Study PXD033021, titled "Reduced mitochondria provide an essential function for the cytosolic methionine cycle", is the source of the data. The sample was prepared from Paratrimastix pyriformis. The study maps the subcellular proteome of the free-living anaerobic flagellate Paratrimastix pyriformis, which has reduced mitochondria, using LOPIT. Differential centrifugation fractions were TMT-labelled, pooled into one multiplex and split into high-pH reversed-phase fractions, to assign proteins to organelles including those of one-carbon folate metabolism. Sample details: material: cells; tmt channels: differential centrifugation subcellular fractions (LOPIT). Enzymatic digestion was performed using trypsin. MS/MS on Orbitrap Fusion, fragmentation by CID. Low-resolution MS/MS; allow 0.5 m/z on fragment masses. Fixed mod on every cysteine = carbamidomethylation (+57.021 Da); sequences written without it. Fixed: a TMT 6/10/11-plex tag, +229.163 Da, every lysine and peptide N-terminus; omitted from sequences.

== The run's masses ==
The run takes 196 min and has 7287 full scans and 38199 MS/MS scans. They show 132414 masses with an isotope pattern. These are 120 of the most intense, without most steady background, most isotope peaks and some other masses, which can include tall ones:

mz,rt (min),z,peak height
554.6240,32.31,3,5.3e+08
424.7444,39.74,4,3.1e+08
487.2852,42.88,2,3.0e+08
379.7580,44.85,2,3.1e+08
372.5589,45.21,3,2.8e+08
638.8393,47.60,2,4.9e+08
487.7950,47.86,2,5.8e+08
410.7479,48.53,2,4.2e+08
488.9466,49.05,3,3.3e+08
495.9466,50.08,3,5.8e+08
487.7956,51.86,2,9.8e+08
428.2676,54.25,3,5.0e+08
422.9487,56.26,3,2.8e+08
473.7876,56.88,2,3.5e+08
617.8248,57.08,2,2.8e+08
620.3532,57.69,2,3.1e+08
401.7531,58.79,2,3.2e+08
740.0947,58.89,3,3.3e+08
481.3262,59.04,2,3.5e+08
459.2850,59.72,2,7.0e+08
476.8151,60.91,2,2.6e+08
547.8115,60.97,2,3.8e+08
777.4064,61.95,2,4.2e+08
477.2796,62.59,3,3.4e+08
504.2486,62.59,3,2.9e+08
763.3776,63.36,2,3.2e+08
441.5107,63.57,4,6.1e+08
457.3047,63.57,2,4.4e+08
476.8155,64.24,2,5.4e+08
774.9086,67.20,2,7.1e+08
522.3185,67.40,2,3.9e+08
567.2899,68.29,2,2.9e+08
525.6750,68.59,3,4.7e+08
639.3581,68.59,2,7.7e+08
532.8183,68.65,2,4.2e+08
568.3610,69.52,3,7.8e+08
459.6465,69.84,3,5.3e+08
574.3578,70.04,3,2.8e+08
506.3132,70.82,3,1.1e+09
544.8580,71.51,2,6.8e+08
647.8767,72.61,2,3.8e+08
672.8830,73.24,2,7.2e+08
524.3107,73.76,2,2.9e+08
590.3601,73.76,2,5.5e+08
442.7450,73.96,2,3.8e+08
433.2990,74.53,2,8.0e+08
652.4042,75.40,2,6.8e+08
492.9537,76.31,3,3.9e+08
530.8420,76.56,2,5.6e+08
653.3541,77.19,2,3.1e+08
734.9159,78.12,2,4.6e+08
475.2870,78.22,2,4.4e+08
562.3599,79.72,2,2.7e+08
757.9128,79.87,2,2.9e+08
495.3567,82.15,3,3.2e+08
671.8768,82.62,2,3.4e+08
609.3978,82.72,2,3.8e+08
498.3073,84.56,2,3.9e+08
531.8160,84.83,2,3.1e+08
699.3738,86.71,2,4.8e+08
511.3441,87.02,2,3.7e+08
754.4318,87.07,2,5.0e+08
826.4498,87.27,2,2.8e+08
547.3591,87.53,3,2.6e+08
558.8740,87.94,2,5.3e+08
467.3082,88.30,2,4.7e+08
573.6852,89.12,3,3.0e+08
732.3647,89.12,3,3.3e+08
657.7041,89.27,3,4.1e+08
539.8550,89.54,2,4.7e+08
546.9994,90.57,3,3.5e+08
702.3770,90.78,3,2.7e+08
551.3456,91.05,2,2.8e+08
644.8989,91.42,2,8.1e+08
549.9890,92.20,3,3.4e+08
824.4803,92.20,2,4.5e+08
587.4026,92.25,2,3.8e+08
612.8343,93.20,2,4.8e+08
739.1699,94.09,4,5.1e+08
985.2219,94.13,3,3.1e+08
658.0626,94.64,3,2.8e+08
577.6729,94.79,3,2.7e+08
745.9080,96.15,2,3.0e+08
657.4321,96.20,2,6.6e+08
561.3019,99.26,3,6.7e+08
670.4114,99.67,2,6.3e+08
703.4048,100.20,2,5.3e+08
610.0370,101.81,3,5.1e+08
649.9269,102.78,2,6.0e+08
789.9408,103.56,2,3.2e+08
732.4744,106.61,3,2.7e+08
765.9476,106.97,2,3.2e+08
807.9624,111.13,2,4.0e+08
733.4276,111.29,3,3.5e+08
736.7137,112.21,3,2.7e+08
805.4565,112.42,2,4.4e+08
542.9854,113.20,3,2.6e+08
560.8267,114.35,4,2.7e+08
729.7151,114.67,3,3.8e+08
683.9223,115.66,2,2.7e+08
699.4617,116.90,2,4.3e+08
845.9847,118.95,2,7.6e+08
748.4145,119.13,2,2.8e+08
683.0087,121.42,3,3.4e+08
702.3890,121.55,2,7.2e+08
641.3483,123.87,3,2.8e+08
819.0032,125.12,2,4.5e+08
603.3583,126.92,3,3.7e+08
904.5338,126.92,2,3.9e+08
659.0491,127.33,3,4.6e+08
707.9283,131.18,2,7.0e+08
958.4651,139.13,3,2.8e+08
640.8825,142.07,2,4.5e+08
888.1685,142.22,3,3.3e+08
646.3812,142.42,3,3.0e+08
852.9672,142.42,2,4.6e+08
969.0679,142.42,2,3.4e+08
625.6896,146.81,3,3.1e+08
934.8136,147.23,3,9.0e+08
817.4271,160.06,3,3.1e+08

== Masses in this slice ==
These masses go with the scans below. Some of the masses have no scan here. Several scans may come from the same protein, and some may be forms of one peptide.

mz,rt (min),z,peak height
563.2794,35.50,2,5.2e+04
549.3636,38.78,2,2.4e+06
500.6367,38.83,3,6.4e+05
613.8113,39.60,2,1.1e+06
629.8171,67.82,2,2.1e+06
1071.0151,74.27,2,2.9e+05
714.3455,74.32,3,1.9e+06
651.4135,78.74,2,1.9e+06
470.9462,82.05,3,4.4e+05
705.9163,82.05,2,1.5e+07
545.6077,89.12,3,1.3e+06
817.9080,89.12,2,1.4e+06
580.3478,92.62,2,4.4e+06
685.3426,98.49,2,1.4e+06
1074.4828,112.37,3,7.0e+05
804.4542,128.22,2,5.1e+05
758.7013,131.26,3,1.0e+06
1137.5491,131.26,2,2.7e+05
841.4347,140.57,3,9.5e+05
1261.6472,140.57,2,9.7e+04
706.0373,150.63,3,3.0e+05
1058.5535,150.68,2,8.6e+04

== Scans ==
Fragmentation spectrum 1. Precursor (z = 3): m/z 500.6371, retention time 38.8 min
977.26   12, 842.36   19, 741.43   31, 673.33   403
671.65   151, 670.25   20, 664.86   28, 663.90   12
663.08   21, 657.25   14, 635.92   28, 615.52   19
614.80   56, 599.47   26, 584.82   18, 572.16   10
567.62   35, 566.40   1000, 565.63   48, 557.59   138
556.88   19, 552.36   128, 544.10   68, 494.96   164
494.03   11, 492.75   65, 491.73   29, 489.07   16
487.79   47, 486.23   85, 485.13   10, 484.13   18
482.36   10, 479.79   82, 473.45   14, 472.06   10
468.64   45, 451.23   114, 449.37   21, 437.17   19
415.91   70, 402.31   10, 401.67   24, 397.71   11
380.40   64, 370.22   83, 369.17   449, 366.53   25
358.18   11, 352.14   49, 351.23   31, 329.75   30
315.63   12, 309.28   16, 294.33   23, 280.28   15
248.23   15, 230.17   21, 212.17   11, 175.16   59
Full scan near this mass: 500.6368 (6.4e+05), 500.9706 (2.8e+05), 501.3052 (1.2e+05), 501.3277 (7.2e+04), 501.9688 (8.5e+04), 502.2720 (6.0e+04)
Peaks accounted for: y1+ (175.16) | y3+ (369.17) | y5+ (599.47) | y7+ (741.43) | b1++ (294.33) | b2++ (329.75) | b3++ (380.40) | b4++ (415.91) | b5++ (451.23) | b7++ (566.40) | y3-H2O+ (351.23) | y3-NH3+ (352.14) | b7-H2O++ (557.59) | parent-H2O+++ (494.96) | y3+ 13C (370.22)
Leading candidate: KATAATEPPR (very strong, 99%)
From: ubiquitinyl hydrolase 1 (PAPYR_9203, A0ABQ8UD28)

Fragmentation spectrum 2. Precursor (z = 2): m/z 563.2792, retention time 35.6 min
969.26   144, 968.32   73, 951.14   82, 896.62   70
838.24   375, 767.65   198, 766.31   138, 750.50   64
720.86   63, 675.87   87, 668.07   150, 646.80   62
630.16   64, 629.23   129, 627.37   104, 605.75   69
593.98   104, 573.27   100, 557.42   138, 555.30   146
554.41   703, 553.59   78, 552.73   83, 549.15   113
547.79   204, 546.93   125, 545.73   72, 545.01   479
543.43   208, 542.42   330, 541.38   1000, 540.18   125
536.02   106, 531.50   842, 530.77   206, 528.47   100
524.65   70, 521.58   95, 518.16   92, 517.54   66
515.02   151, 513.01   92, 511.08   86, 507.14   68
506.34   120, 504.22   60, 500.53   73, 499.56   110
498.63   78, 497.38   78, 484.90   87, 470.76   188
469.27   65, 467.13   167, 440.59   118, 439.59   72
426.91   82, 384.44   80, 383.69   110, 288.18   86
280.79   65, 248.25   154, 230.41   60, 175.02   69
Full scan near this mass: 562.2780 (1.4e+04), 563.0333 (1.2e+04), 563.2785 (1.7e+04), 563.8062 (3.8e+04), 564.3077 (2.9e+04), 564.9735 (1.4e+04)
Peaks accounted for: -
Leading candidate: unassigned

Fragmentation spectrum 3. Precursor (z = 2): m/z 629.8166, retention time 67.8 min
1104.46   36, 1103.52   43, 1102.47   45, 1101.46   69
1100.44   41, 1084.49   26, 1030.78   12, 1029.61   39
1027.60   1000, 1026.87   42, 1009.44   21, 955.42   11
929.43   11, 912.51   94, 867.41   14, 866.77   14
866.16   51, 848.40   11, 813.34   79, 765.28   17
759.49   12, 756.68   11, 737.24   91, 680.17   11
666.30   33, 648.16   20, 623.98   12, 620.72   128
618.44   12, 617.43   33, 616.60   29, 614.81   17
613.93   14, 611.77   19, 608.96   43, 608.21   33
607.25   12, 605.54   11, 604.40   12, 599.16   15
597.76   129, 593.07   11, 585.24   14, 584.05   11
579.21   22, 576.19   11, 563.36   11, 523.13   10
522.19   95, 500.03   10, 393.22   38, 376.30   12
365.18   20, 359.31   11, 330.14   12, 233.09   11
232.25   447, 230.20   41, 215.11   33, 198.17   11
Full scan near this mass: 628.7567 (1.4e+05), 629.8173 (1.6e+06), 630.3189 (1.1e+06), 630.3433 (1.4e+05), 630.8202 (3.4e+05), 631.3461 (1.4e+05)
Peaks accounted for: y2+ (232.25) | y7+ (737.24) | b1+ (393.22) | b2+ (522.19) | b3+ (579.21) | b4+ (666.30) | b5+ (813.34) | b6+ (912.51) | b7+ (1027.60) | b8+ (1084.49) | y2-NH3+ (215.11) | b7-H2O+ (1009.44) | parent-H2O++ (620.72) | b2+ 13C (523.13)
Leading candidate: YEGSFVDGR (very strong, 99%)
From: MORN motif protein (PAPYR_3775, A0ABQ8UNL6)

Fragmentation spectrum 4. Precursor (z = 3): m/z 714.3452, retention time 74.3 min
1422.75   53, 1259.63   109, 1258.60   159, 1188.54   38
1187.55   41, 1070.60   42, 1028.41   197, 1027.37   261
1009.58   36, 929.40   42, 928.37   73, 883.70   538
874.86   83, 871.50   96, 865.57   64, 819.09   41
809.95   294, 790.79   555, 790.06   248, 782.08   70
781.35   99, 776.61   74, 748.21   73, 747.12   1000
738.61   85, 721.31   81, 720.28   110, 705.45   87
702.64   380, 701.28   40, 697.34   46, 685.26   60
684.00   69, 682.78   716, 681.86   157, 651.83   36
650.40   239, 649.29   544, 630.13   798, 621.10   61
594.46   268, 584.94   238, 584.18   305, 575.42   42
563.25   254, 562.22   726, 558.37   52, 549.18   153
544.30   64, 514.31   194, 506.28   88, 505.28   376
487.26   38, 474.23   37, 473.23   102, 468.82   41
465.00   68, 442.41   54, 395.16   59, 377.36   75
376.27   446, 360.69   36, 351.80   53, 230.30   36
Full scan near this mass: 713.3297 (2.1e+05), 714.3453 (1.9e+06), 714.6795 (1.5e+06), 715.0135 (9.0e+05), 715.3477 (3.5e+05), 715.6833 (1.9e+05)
Peaks accounted for: y1+ (376.27) | y2+ (505.28) | y3+ (562.22) | y4+ (649.29) | y5+ (720.28) | y5++ (360.69) | y6++ (442.41) | b2+ (473.23) | b4+ (685.26) | b6+ (871.50) | b7+ (928.37) | b8+ (1027.37) | b8++ (514.31) | b9+ (1187.55) | b9++ (594.46) | b10+ (1258.60) | b10++ (630.13) | b12++ (747.12) | b13++ (790.79) | b14++ (819.09) | y2-H2O+ (487.26) | y3-H2O+ (544.30) | b11-H2O++ (702.64) | b13-H2O++ (781.35) | b14-H2O++ (809.95) | y8-NH3++ or y8-H2O++ (549.18) | b15-H2O++ or b15-NH3++ (874.86) | b15++ or y6+ (883.70) | y1+ 13C (377.36) | b2+ 13C (474.23) | y2+ 13C (506.28) | y3+ 13C (563.25) | y4+ 13C (650.40) | b7+ 13C (929.40) | b8+ 13C (1028.41) | b9+ 13C (1188.54) | b10+ 13C (1259.63)
Leading candidate: DQPDGEGVCAYASGEK (very strong, 99%)
From: MORN motif protein (PAPYR_3775, A0ABQ8UNL6)

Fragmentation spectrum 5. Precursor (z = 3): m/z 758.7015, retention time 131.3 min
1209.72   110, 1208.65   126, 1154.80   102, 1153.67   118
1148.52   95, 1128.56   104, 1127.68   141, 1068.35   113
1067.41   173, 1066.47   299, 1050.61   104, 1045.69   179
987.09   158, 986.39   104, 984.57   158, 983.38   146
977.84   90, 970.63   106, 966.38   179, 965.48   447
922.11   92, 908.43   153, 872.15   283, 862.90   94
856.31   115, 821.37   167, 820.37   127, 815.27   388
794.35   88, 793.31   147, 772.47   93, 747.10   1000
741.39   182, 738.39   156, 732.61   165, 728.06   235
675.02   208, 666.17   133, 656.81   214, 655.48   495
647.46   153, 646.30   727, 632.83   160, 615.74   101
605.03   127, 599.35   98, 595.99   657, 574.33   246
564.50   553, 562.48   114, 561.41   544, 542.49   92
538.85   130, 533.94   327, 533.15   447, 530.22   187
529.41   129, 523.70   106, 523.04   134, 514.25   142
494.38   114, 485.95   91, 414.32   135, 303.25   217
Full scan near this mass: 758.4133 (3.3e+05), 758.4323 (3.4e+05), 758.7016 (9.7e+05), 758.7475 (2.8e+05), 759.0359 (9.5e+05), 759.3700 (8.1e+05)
Peaks accounted for: y2+ (303.25) | y4+ (533.15) | y5+ (646.30) | y6+ (793.31) | y7+ (908.43) | y8+ (965.48) | y9+ (1066.47) | y11++ (666.17) | b2+ (414.32) | b3+ (561.41) | b5+ (772.47) | b8+ (1045.69) | b9+ (1208.65) | b9++ (605.03) | b10++ (655.48) | b12++ (741.39) | b13++ (815.27) | b17++ (1050.61) | b9-H2O++ (595.99) | b11-H2O++ (675.02) | b12-H2O++ (732.61) | b3+ 13C (562.48) | y5+ 13C (647.46) | y6+ 13C (794.35) | y9+ 13C (1067.41) | b9+ 13C (1209.72)
Leading candidate: LAFPNGDTYTGDFLDDQR (very strong, 99%)
From: MORN motif protein (PAPYR_3775, A0ABQ8UNL6)

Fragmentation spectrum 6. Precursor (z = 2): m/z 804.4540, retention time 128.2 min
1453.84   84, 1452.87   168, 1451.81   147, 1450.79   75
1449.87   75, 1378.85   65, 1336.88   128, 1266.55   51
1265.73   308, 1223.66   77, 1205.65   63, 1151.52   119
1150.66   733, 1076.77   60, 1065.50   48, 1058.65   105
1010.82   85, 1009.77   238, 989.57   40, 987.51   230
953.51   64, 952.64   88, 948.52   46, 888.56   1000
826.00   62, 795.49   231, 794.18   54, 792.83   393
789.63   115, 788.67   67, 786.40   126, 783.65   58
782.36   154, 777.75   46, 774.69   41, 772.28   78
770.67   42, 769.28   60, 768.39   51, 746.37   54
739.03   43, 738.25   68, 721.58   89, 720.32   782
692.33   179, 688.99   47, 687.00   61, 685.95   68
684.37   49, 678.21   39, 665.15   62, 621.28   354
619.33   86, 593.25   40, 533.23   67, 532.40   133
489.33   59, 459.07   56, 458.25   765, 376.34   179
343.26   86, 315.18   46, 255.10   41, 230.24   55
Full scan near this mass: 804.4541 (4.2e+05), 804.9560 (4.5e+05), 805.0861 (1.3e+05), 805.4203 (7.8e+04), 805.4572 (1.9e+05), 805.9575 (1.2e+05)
Peaks accounted for: y4+ (532.40) | y5+ (619.33) | y8+ (888.56) | y9+ (987.51) | y10+ (1150.66) | y11+ (1265.73) | b1+ (343.26) | b2+ (458.25) | b3+ (621.28) | b4+ (720.32) | b7+ (989.57) | b8+ (1076.77) | b9+ (1223.66) | b10+ (1336.88) | y2-NH3+ (255.10) | b8-H2O+ (1058.65) | b9-H2O+ (1205.65) | a1+ (315.18) | a3+ (593.25) | a4+ (692.33) | a5+ (789.63) | parent-H2O++ (795.49) | b2+ 13C (459.07) | y10+ 13C (1151.52) | y11+ 13C (1266.55)
Leading candidate: LDYVPTASFLPR (very strong, 99%)
From: Protein FAN (PAPYR_5708, A0ABQ8UJC4)

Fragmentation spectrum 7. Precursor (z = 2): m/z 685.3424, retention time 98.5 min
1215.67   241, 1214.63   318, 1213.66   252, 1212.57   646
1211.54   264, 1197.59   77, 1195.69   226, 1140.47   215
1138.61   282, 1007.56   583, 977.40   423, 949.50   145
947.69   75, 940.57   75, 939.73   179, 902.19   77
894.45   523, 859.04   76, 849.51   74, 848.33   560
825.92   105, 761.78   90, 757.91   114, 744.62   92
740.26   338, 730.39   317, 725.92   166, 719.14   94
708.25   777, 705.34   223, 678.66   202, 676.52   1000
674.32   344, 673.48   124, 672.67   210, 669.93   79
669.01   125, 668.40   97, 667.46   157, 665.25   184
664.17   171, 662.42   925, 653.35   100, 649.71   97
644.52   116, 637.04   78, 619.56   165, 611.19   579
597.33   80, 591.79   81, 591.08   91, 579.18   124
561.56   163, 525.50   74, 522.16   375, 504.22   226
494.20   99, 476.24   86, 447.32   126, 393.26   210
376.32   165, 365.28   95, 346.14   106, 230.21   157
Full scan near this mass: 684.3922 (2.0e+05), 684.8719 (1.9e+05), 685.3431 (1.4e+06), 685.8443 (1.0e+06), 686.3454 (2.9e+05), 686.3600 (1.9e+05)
Peaks accounted for: y4+ (476.24) | y5+ (662.42) | y7+ (848.33) | y8+ (977.40) | b1+ (393.26) | b2+ (522.16) | b3+ (579.18) | b4+ (708.25) | b5+ (894.45) | b6+ (1007.56) | b7+ (1138.61) | b8+ (1195.69) | y3-NH3+ (346.14) | b2-H2O+ (504.22) | a1+ (365.28) | a2+ (494.20) | parent-H2O++ (676.52) | y7+ 13C (849.51)
Leading candidate: YEGEWLMGR (very strong, 99%)
From: MORN motif protein (PAPYR_3775, A0ABQ8UNL6)

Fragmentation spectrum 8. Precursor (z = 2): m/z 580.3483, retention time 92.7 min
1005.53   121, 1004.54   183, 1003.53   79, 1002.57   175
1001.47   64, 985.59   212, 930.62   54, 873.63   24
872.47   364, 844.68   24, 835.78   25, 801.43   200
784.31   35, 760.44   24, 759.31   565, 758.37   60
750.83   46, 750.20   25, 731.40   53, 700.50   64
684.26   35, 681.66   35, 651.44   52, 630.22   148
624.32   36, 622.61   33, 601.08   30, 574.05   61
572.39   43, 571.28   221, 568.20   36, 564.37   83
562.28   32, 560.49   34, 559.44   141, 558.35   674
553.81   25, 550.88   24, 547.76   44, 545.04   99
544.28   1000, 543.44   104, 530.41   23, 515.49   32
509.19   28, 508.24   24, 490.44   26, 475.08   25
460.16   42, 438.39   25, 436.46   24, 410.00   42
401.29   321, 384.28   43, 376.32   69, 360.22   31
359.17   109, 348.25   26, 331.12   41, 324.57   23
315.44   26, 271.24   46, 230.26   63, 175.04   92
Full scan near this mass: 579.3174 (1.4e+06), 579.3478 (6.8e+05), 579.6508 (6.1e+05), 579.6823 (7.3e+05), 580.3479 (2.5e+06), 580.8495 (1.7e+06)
Peaks accounted for: y1+ (175.04) | y3+ (401.29) | y4+ (530.41) | y6+ (700.50) | y7+ (801.43) | b1+ (359.17) | b2+ (460.16) | b4+ (630.22) | b5+ (759.31) | b6+ (872.47) | b7+ (985.59) | y2-NH3+ (271.24) | y3-NH3+ (384.28) | a1+ (331.12) | a5+ (731.40) | parent-H2O++ (571.28) | b1+ 13C (360.22) | b5+ 13C (760.44) | b6+ 13C (873.63)
Leading candidate: ETVAELLR (very strong, 99%)
From: EF hand protein (PAPYR_4565, A0ABQ8UJW3)

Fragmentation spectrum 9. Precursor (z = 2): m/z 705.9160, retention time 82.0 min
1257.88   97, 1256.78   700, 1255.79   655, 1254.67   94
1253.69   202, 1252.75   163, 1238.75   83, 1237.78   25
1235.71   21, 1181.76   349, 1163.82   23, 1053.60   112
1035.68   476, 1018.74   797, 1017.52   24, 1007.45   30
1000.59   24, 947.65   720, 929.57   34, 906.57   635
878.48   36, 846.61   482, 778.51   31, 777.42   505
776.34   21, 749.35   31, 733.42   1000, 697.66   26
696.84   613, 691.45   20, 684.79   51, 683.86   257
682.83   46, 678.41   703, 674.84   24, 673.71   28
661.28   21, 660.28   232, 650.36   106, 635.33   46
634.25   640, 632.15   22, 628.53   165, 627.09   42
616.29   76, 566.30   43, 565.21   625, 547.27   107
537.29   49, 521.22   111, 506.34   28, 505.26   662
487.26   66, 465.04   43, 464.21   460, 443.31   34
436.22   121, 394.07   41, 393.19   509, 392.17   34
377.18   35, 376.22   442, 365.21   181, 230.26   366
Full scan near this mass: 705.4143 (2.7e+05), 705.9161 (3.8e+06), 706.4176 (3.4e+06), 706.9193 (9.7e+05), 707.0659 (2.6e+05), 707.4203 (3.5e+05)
Peaks accounted for: y1+ (376.22) | y2+ (505.26) | y3+ (634.25) | y4+ (733.42) | y5+ (846.61) | y6+ (947.65) | y7+ (1018.74) | b1+ (393.19) | b2+ (464.21) | b3+ (565.21) | b4+ (678.41) | b5+ (777.42) | b6+ (906.57) | b7+ (1035.68) | y2-H2O+ (487.26) | y3-H2O+ (616.29) | y6-H2O+ (929.57) | y7-H2O+ (1000.59) | b3-H2O+ (547.27) | b4-H2O+ (660.28) | b7-H2O+ (1017.52) | a1+ (365.21) | a2+ (436.22) | a3+ (537.29) | a4+ (650.36) | a6+ (878.48) | a7+ (1007.45) | parent-H2O++ (696.84) | y1+ 13C (377.18) | b1+ 13C (394.07) | b2+ 13C (465.04) | y2+ 13C (506.34) | b3+ 13C (566.30) | y3+ 13C (635.33) | b4-H2O+ 13C (661.28) | b5+ 13C (778.51)
Leading candidate: YATIVEEK (very strong, 99%)
From: Protein MAK16 homolog (PAPYR_2647, A0ABQ8URN0)

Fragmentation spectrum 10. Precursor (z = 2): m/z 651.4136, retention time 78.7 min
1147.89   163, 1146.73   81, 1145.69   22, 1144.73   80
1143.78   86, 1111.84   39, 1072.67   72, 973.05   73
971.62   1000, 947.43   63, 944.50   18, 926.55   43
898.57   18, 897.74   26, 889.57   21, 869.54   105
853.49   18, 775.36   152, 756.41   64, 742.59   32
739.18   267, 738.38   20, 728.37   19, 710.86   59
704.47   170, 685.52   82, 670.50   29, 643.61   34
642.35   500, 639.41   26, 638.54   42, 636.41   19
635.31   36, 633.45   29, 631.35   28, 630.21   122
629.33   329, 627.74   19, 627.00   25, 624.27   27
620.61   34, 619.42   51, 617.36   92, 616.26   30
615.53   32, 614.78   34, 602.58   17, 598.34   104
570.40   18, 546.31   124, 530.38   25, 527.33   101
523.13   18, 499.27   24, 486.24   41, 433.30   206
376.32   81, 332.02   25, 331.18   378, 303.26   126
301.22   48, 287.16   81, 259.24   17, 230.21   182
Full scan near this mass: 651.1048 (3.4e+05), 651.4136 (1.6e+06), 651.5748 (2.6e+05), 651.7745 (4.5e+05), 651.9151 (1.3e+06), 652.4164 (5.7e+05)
Peaks accounted for: y1+ (376.32) | y2+ (433.30) | y3+ (546.31) | y4+ (617.36) | y5+ (704.47) | y6+ (775.36) | y8+ (971.62) | y8++ (486.24) | b1+ (331.18) | b3+ (527.33) | b4+ (598.34) | b5+ (685.52) | b6+ (756.41) | b7+ (869.54) | b8+ (926.55) | b6-H2O+ (738.38) | a1+ (303.26) | a3+ (499.27) | parent-H2O++ (642.35)
Leading candidate: TPVASALGK (very strong, 99%)
From: ubiquitinyl hydrolase 1 (PAPYR_9203, A0ABQ8UD28)

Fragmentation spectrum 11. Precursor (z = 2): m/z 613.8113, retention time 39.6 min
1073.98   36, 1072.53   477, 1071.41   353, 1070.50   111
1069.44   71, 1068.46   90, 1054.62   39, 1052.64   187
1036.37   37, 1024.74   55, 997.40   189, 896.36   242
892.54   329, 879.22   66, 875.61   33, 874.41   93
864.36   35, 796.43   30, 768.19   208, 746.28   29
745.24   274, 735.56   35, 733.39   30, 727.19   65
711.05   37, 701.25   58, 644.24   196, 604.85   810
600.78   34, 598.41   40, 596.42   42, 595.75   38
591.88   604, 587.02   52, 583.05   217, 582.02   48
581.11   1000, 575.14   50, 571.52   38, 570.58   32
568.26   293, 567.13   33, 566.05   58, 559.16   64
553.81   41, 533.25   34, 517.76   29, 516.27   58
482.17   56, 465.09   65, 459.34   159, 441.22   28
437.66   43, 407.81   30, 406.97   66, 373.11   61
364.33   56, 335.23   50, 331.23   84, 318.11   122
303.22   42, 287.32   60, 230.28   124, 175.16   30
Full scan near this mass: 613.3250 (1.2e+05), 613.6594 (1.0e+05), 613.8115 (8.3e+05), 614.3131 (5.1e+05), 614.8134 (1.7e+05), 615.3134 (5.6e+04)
Peaks accounted for: y1+ (175.16) | y2+ (335.23) | y3+ (482.17) | y4+ (583.05) | y6+ (768.19) | y7+ (896.36) | b1+ (331.23) | b2+ (459.34) | b3+ (516.27) | b4+ (644.24) | b5+ (745.24) | b6+ (892.54) | b7+ (1052.64) | y2-NH3+ (318.11) | y3-NH3+ (465.09) | b2-H2O+ (441.22) | b6-H2O+ (874.41) | a1+ (303.22) | parent-H2O++ (604.85) | b5+ 13C (746.28)
Leading candidate: TQGQTFCR (very strong, 99%)
From: Protein MAK16 homolog (PAPYR_2647, A0ABQ8URN0)

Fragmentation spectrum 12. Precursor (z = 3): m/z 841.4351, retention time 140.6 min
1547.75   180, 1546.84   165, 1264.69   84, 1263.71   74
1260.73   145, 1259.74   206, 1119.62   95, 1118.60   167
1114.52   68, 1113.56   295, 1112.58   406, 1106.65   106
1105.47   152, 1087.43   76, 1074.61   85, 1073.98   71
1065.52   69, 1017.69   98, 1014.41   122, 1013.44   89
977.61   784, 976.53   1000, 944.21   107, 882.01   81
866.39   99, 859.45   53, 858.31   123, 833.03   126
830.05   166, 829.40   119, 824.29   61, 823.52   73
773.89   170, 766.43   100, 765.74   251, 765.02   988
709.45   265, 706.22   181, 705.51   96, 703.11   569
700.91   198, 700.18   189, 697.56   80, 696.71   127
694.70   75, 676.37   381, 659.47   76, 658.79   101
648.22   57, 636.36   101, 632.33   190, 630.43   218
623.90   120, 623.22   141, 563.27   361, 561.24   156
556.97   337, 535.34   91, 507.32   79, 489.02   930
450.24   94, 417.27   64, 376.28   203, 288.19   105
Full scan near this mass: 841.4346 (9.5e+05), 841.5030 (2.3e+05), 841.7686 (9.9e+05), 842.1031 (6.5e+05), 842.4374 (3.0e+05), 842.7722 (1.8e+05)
Peaks accounted for: y1+ (376.28) | y3+ (636.36) | y6+ (976.53) | y6++ (489.02) | y7+ (1105.47) | y9+ (1263.71) | y9++ (632.33) | y10++ (706.22) | y12++ (829.40) | b2+ (450.24) | b6+ (866.39) | b7+ (1013.44) | b7++ (507.32) | b8+ (1112.58) | b8++ (556.97) | b9+ (1259.74) | b9++ (630.43) | b10++ (658.79) | b11++ (709.45) | b12+ (1546.84) | b12++ (773.89) | b15++ (944.21) | b16++ (1017.69) | b17++ (1073.98) | y7-H2O+ (1087.43) | b12-H2O++ (765.02) | y6+ 13C (977.61) | y7+ 13C (1106.65) | b8+ 13C (1113.56) | b9+ 13C (1260.73) | b12+ 13C (1547.75)
Leading candidate: YGATEDFVFGTEPNEFLK (very strong, 99%)
From: Class I SAM-dependent methyltransferase (PAPYR_2454, A0ABQ8UQA6)

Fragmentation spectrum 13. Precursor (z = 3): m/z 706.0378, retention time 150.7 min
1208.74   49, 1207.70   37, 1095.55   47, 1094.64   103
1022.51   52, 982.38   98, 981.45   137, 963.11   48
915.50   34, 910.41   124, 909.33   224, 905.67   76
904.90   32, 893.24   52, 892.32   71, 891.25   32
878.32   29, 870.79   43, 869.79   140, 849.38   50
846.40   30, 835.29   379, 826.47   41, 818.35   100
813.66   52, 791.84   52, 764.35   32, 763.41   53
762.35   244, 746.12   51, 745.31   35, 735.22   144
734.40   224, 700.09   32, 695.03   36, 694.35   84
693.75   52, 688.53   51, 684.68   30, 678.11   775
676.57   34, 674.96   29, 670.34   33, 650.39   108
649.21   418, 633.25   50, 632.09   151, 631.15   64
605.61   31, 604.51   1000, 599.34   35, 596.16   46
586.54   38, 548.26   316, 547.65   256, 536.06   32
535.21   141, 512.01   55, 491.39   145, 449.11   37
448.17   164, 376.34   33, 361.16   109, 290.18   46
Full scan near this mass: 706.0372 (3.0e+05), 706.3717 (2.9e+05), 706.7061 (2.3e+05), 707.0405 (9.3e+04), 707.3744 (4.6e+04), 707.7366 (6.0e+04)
Peaks accounted for: y2+ (290.18) | y4+ (448.17) | y5+ (535.21) | y6+ (649.21) | y7+ (762.35) | y8+ (909.33) | y9+ (1022.51) | b5+ (818.35) | b6+ (981.45) | b6++ (491.39) | b7+ (1094.64) | b8+ (1207.70) | b8++ (604.51) | b9++ (678.11) | b10++ (734.40) | b12++ (835.29) | y7-NH3+ (745.31) | b14-H2O++ (904.90) | a3+ (548.26) | y3+ or b1+ (361.16) | y4+ 13C (449.11) | y5+ 13C (536.06) | y6+ 13C (650.39) | y7+ 13C (763.41) | y8+ 13C (910.41) | b6+ 13C (982.38) | b7+ 13C (1095.55)
Leading candidate: MTNLEYLLFLNSSADR (very strong, 99%)
From: Protein FAN (PAPYR_5708, A0ABQ8UJC4)

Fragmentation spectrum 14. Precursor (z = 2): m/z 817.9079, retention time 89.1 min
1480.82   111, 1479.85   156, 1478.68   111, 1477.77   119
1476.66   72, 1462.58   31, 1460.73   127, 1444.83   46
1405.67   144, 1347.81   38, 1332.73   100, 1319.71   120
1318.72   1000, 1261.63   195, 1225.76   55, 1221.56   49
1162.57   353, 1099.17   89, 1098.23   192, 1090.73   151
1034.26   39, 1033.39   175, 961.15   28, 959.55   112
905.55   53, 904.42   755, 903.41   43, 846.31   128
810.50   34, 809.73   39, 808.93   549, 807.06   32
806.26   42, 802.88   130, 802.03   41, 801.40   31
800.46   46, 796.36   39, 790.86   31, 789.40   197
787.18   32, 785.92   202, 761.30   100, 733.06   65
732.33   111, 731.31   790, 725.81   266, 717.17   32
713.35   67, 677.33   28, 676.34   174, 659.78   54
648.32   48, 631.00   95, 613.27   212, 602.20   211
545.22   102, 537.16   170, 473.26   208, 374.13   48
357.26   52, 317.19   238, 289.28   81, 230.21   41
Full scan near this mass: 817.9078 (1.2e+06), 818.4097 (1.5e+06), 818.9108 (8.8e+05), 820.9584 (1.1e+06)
Peaks accounted for: y3+ (374.13) | y4+ (473.26) | y6+ (731.31) | y7+ (846.31) | y8+ (959.55) | y10+ (1221.56) | y11+ (1318.72) | y11++ (659.78) | b1+ (317.19) | b3+ (545.22) | b4+ (676.34) | b5+ (789.40) | b6+ (904.42) | b7+ (1033.39) | b8+ (1162.57) | b9+ (1261.63) | b10+ (1332.73) | b11+ (1460.73) | y6-H2O+ (713.35) | a1+ (289.28) | a4+ (648.32) | y5+ or y10-H2O++ (602.20) | parent-H2O++ (808.93) | b4+ 13C (677.33) | y6+ 13C (732.33) | b6+ 13C (905.55) | b7+ 13C (1034.26) | y11+ 13C (1319.71)
Leading candidate: SPMMLDEEVAQR (very strong, 99%)
From: EF hand protein (PAPYR_4565, A0ABQ8UJW3)

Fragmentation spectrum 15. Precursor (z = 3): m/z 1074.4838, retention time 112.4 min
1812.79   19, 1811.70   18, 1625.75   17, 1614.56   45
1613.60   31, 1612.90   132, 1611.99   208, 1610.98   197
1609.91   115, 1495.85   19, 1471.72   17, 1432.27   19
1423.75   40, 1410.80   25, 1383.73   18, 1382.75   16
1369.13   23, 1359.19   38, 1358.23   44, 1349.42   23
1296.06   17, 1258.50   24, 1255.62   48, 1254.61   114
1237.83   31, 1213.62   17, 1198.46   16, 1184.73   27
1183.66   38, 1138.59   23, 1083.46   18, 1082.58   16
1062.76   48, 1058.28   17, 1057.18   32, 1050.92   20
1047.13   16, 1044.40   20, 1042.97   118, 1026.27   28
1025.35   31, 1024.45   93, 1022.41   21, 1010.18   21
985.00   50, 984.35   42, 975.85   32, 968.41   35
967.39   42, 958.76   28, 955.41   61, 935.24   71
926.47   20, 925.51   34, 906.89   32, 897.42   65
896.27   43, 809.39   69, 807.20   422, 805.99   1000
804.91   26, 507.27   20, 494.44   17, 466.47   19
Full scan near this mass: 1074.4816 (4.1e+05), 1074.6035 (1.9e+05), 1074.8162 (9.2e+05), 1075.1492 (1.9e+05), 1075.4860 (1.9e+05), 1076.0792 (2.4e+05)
Peaks accounted for: y4+ (507.27) | y7+ (809.39) | y8+ (896.27) | y9+ (967.39) | y11+ (1183.66) | y12+ (1254.61) | y14+ (1410.80) | b6+ (925.51) | b7+ (1024.45) | b8+ (1138.59) | b12+ (1625.75) | b14+ (1811.70) | b15++ (935.24) | b16++ (984.35) | b24++ (1358.23) | b6+ 13C (926.47) | b7+ 13C (1025.35) | y11+ 13C (1184.73) | y12+ 13C (1255.62) | b14+ 13C (1812.79)
Leading candidate: TYTGSWVNDEQDGEGVATDASGNMFQGR (strong, 90%)
From: MORN motif protein (PAPYR_3775, A0ABQ8UNL6)

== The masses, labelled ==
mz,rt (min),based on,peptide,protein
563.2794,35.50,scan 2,unknown,-
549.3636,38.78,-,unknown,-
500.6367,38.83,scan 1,KATAATEPPR,ubiquitinyl hydrolase 1 (A0ABQ8UD28)
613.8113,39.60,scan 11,TQGQTFCR,Protein MAK16 homolog (A0ABQ8URN0)
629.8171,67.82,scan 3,YEGSFVDGR,MORN motif protein (A0ABQ8UNL6)
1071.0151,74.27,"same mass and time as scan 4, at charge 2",DQPDGEGVCAYASGEK,MORN motif protein (A0ABQ8UNL6)
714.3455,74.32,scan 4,DQPDGEGVCAYASGEK,MORN motif protein (A0ABQ8UNL6)
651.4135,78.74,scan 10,TPVASALGK,ubiquitinyl hydrolase 1 (A0ABQ8UD28)
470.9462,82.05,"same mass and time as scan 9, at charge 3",YATIVEEK,Protein MAK16 homolog (A0ABQ8URN0)
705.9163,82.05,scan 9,YATIVEEK,Protein MAK16 homolog (A0ABQ8URN0)
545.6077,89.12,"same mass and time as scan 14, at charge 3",SPMMLDEEVAQR,EF hand protein (A0ABQ8UJW3)
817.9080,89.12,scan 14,SPMMLDEEVAQR,EF hand protein (A0ABQ8UJW3)
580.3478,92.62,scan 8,ETVAELLR,EF hand protein (A0ABQ8UJW3)
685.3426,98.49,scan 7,YEGEWLMGR,MORN motif protein (A0ABQ8UNL6)
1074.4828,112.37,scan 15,TYTGSWVNDEQDGEGVATDASGNMFQGR,MORN motif protein (A0ABQ8UNL6)
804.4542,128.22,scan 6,LDYVPTASFLPR,Protein FAN (A0ABQ8UJC4)
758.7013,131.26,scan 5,LAFPNGDTYTGDFLDDQR,MORN motif protein (A0ABQ8UNL6)
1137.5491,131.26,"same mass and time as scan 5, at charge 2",LAFPNGDTYTGDFLDDQR,MORN motif protein (A0ABQ8UNL6)
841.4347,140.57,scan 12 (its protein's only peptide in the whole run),YGATEDFVFGTEPNEFLK,Class I SAM-dependent methyltransferase (A0ABQ8UQA6) (rests on one peptide)
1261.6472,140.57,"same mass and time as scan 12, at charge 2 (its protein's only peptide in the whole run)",YGATEDFVFGTEPNEFLK,Class I SAM-dependent methyltransferase (A0ABQ8UQA6) (rests on one peptide)
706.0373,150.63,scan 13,MTNLEYLLFLNSSADR,Protein FAN (A0ABQ8UJC4)
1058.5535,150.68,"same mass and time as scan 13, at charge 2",MTNLEYLLFLNSSADR,Protein FAN (A0ABQ8UJC4)

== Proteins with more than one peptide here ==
- Scans 1 and 10: 2 peptides of ubiquitinyl hydrolase 1 (PAPYR_9203, A0ABQ8UD28). These scans cover residues 989-998 and 1009-1017 of its 1225 residues.
- Scans 3, 4, 5, 7 and 15: 5 peptides of MORN motif protein (PAPYR_3775, A0ABQ8UNL6). These scans cover residues 261-269, 307-315, 329-356, 571-588 and 655-670 of its 777 residues.
- Scans 6 and 13: 2 peptides of Protein FAN (PAPYR_5708, A0ABQ8UJC4). These scans cover residues 192-203 and 388-403 of its 605 residues.
- Scans 8 and 14: 2 peptides of EF hand protein (PAPYR_4565, A0ABQ8UJW3). These scans cover residues 322-329 and 336-347 of its 627 residues.
- Scans 9 and 11: 2 peptides of Protein MAK16 homolog (PAPYR_2647, A0ABQ8URN0). These scans cover residues 22-29 and 50-57 of its 232 residues.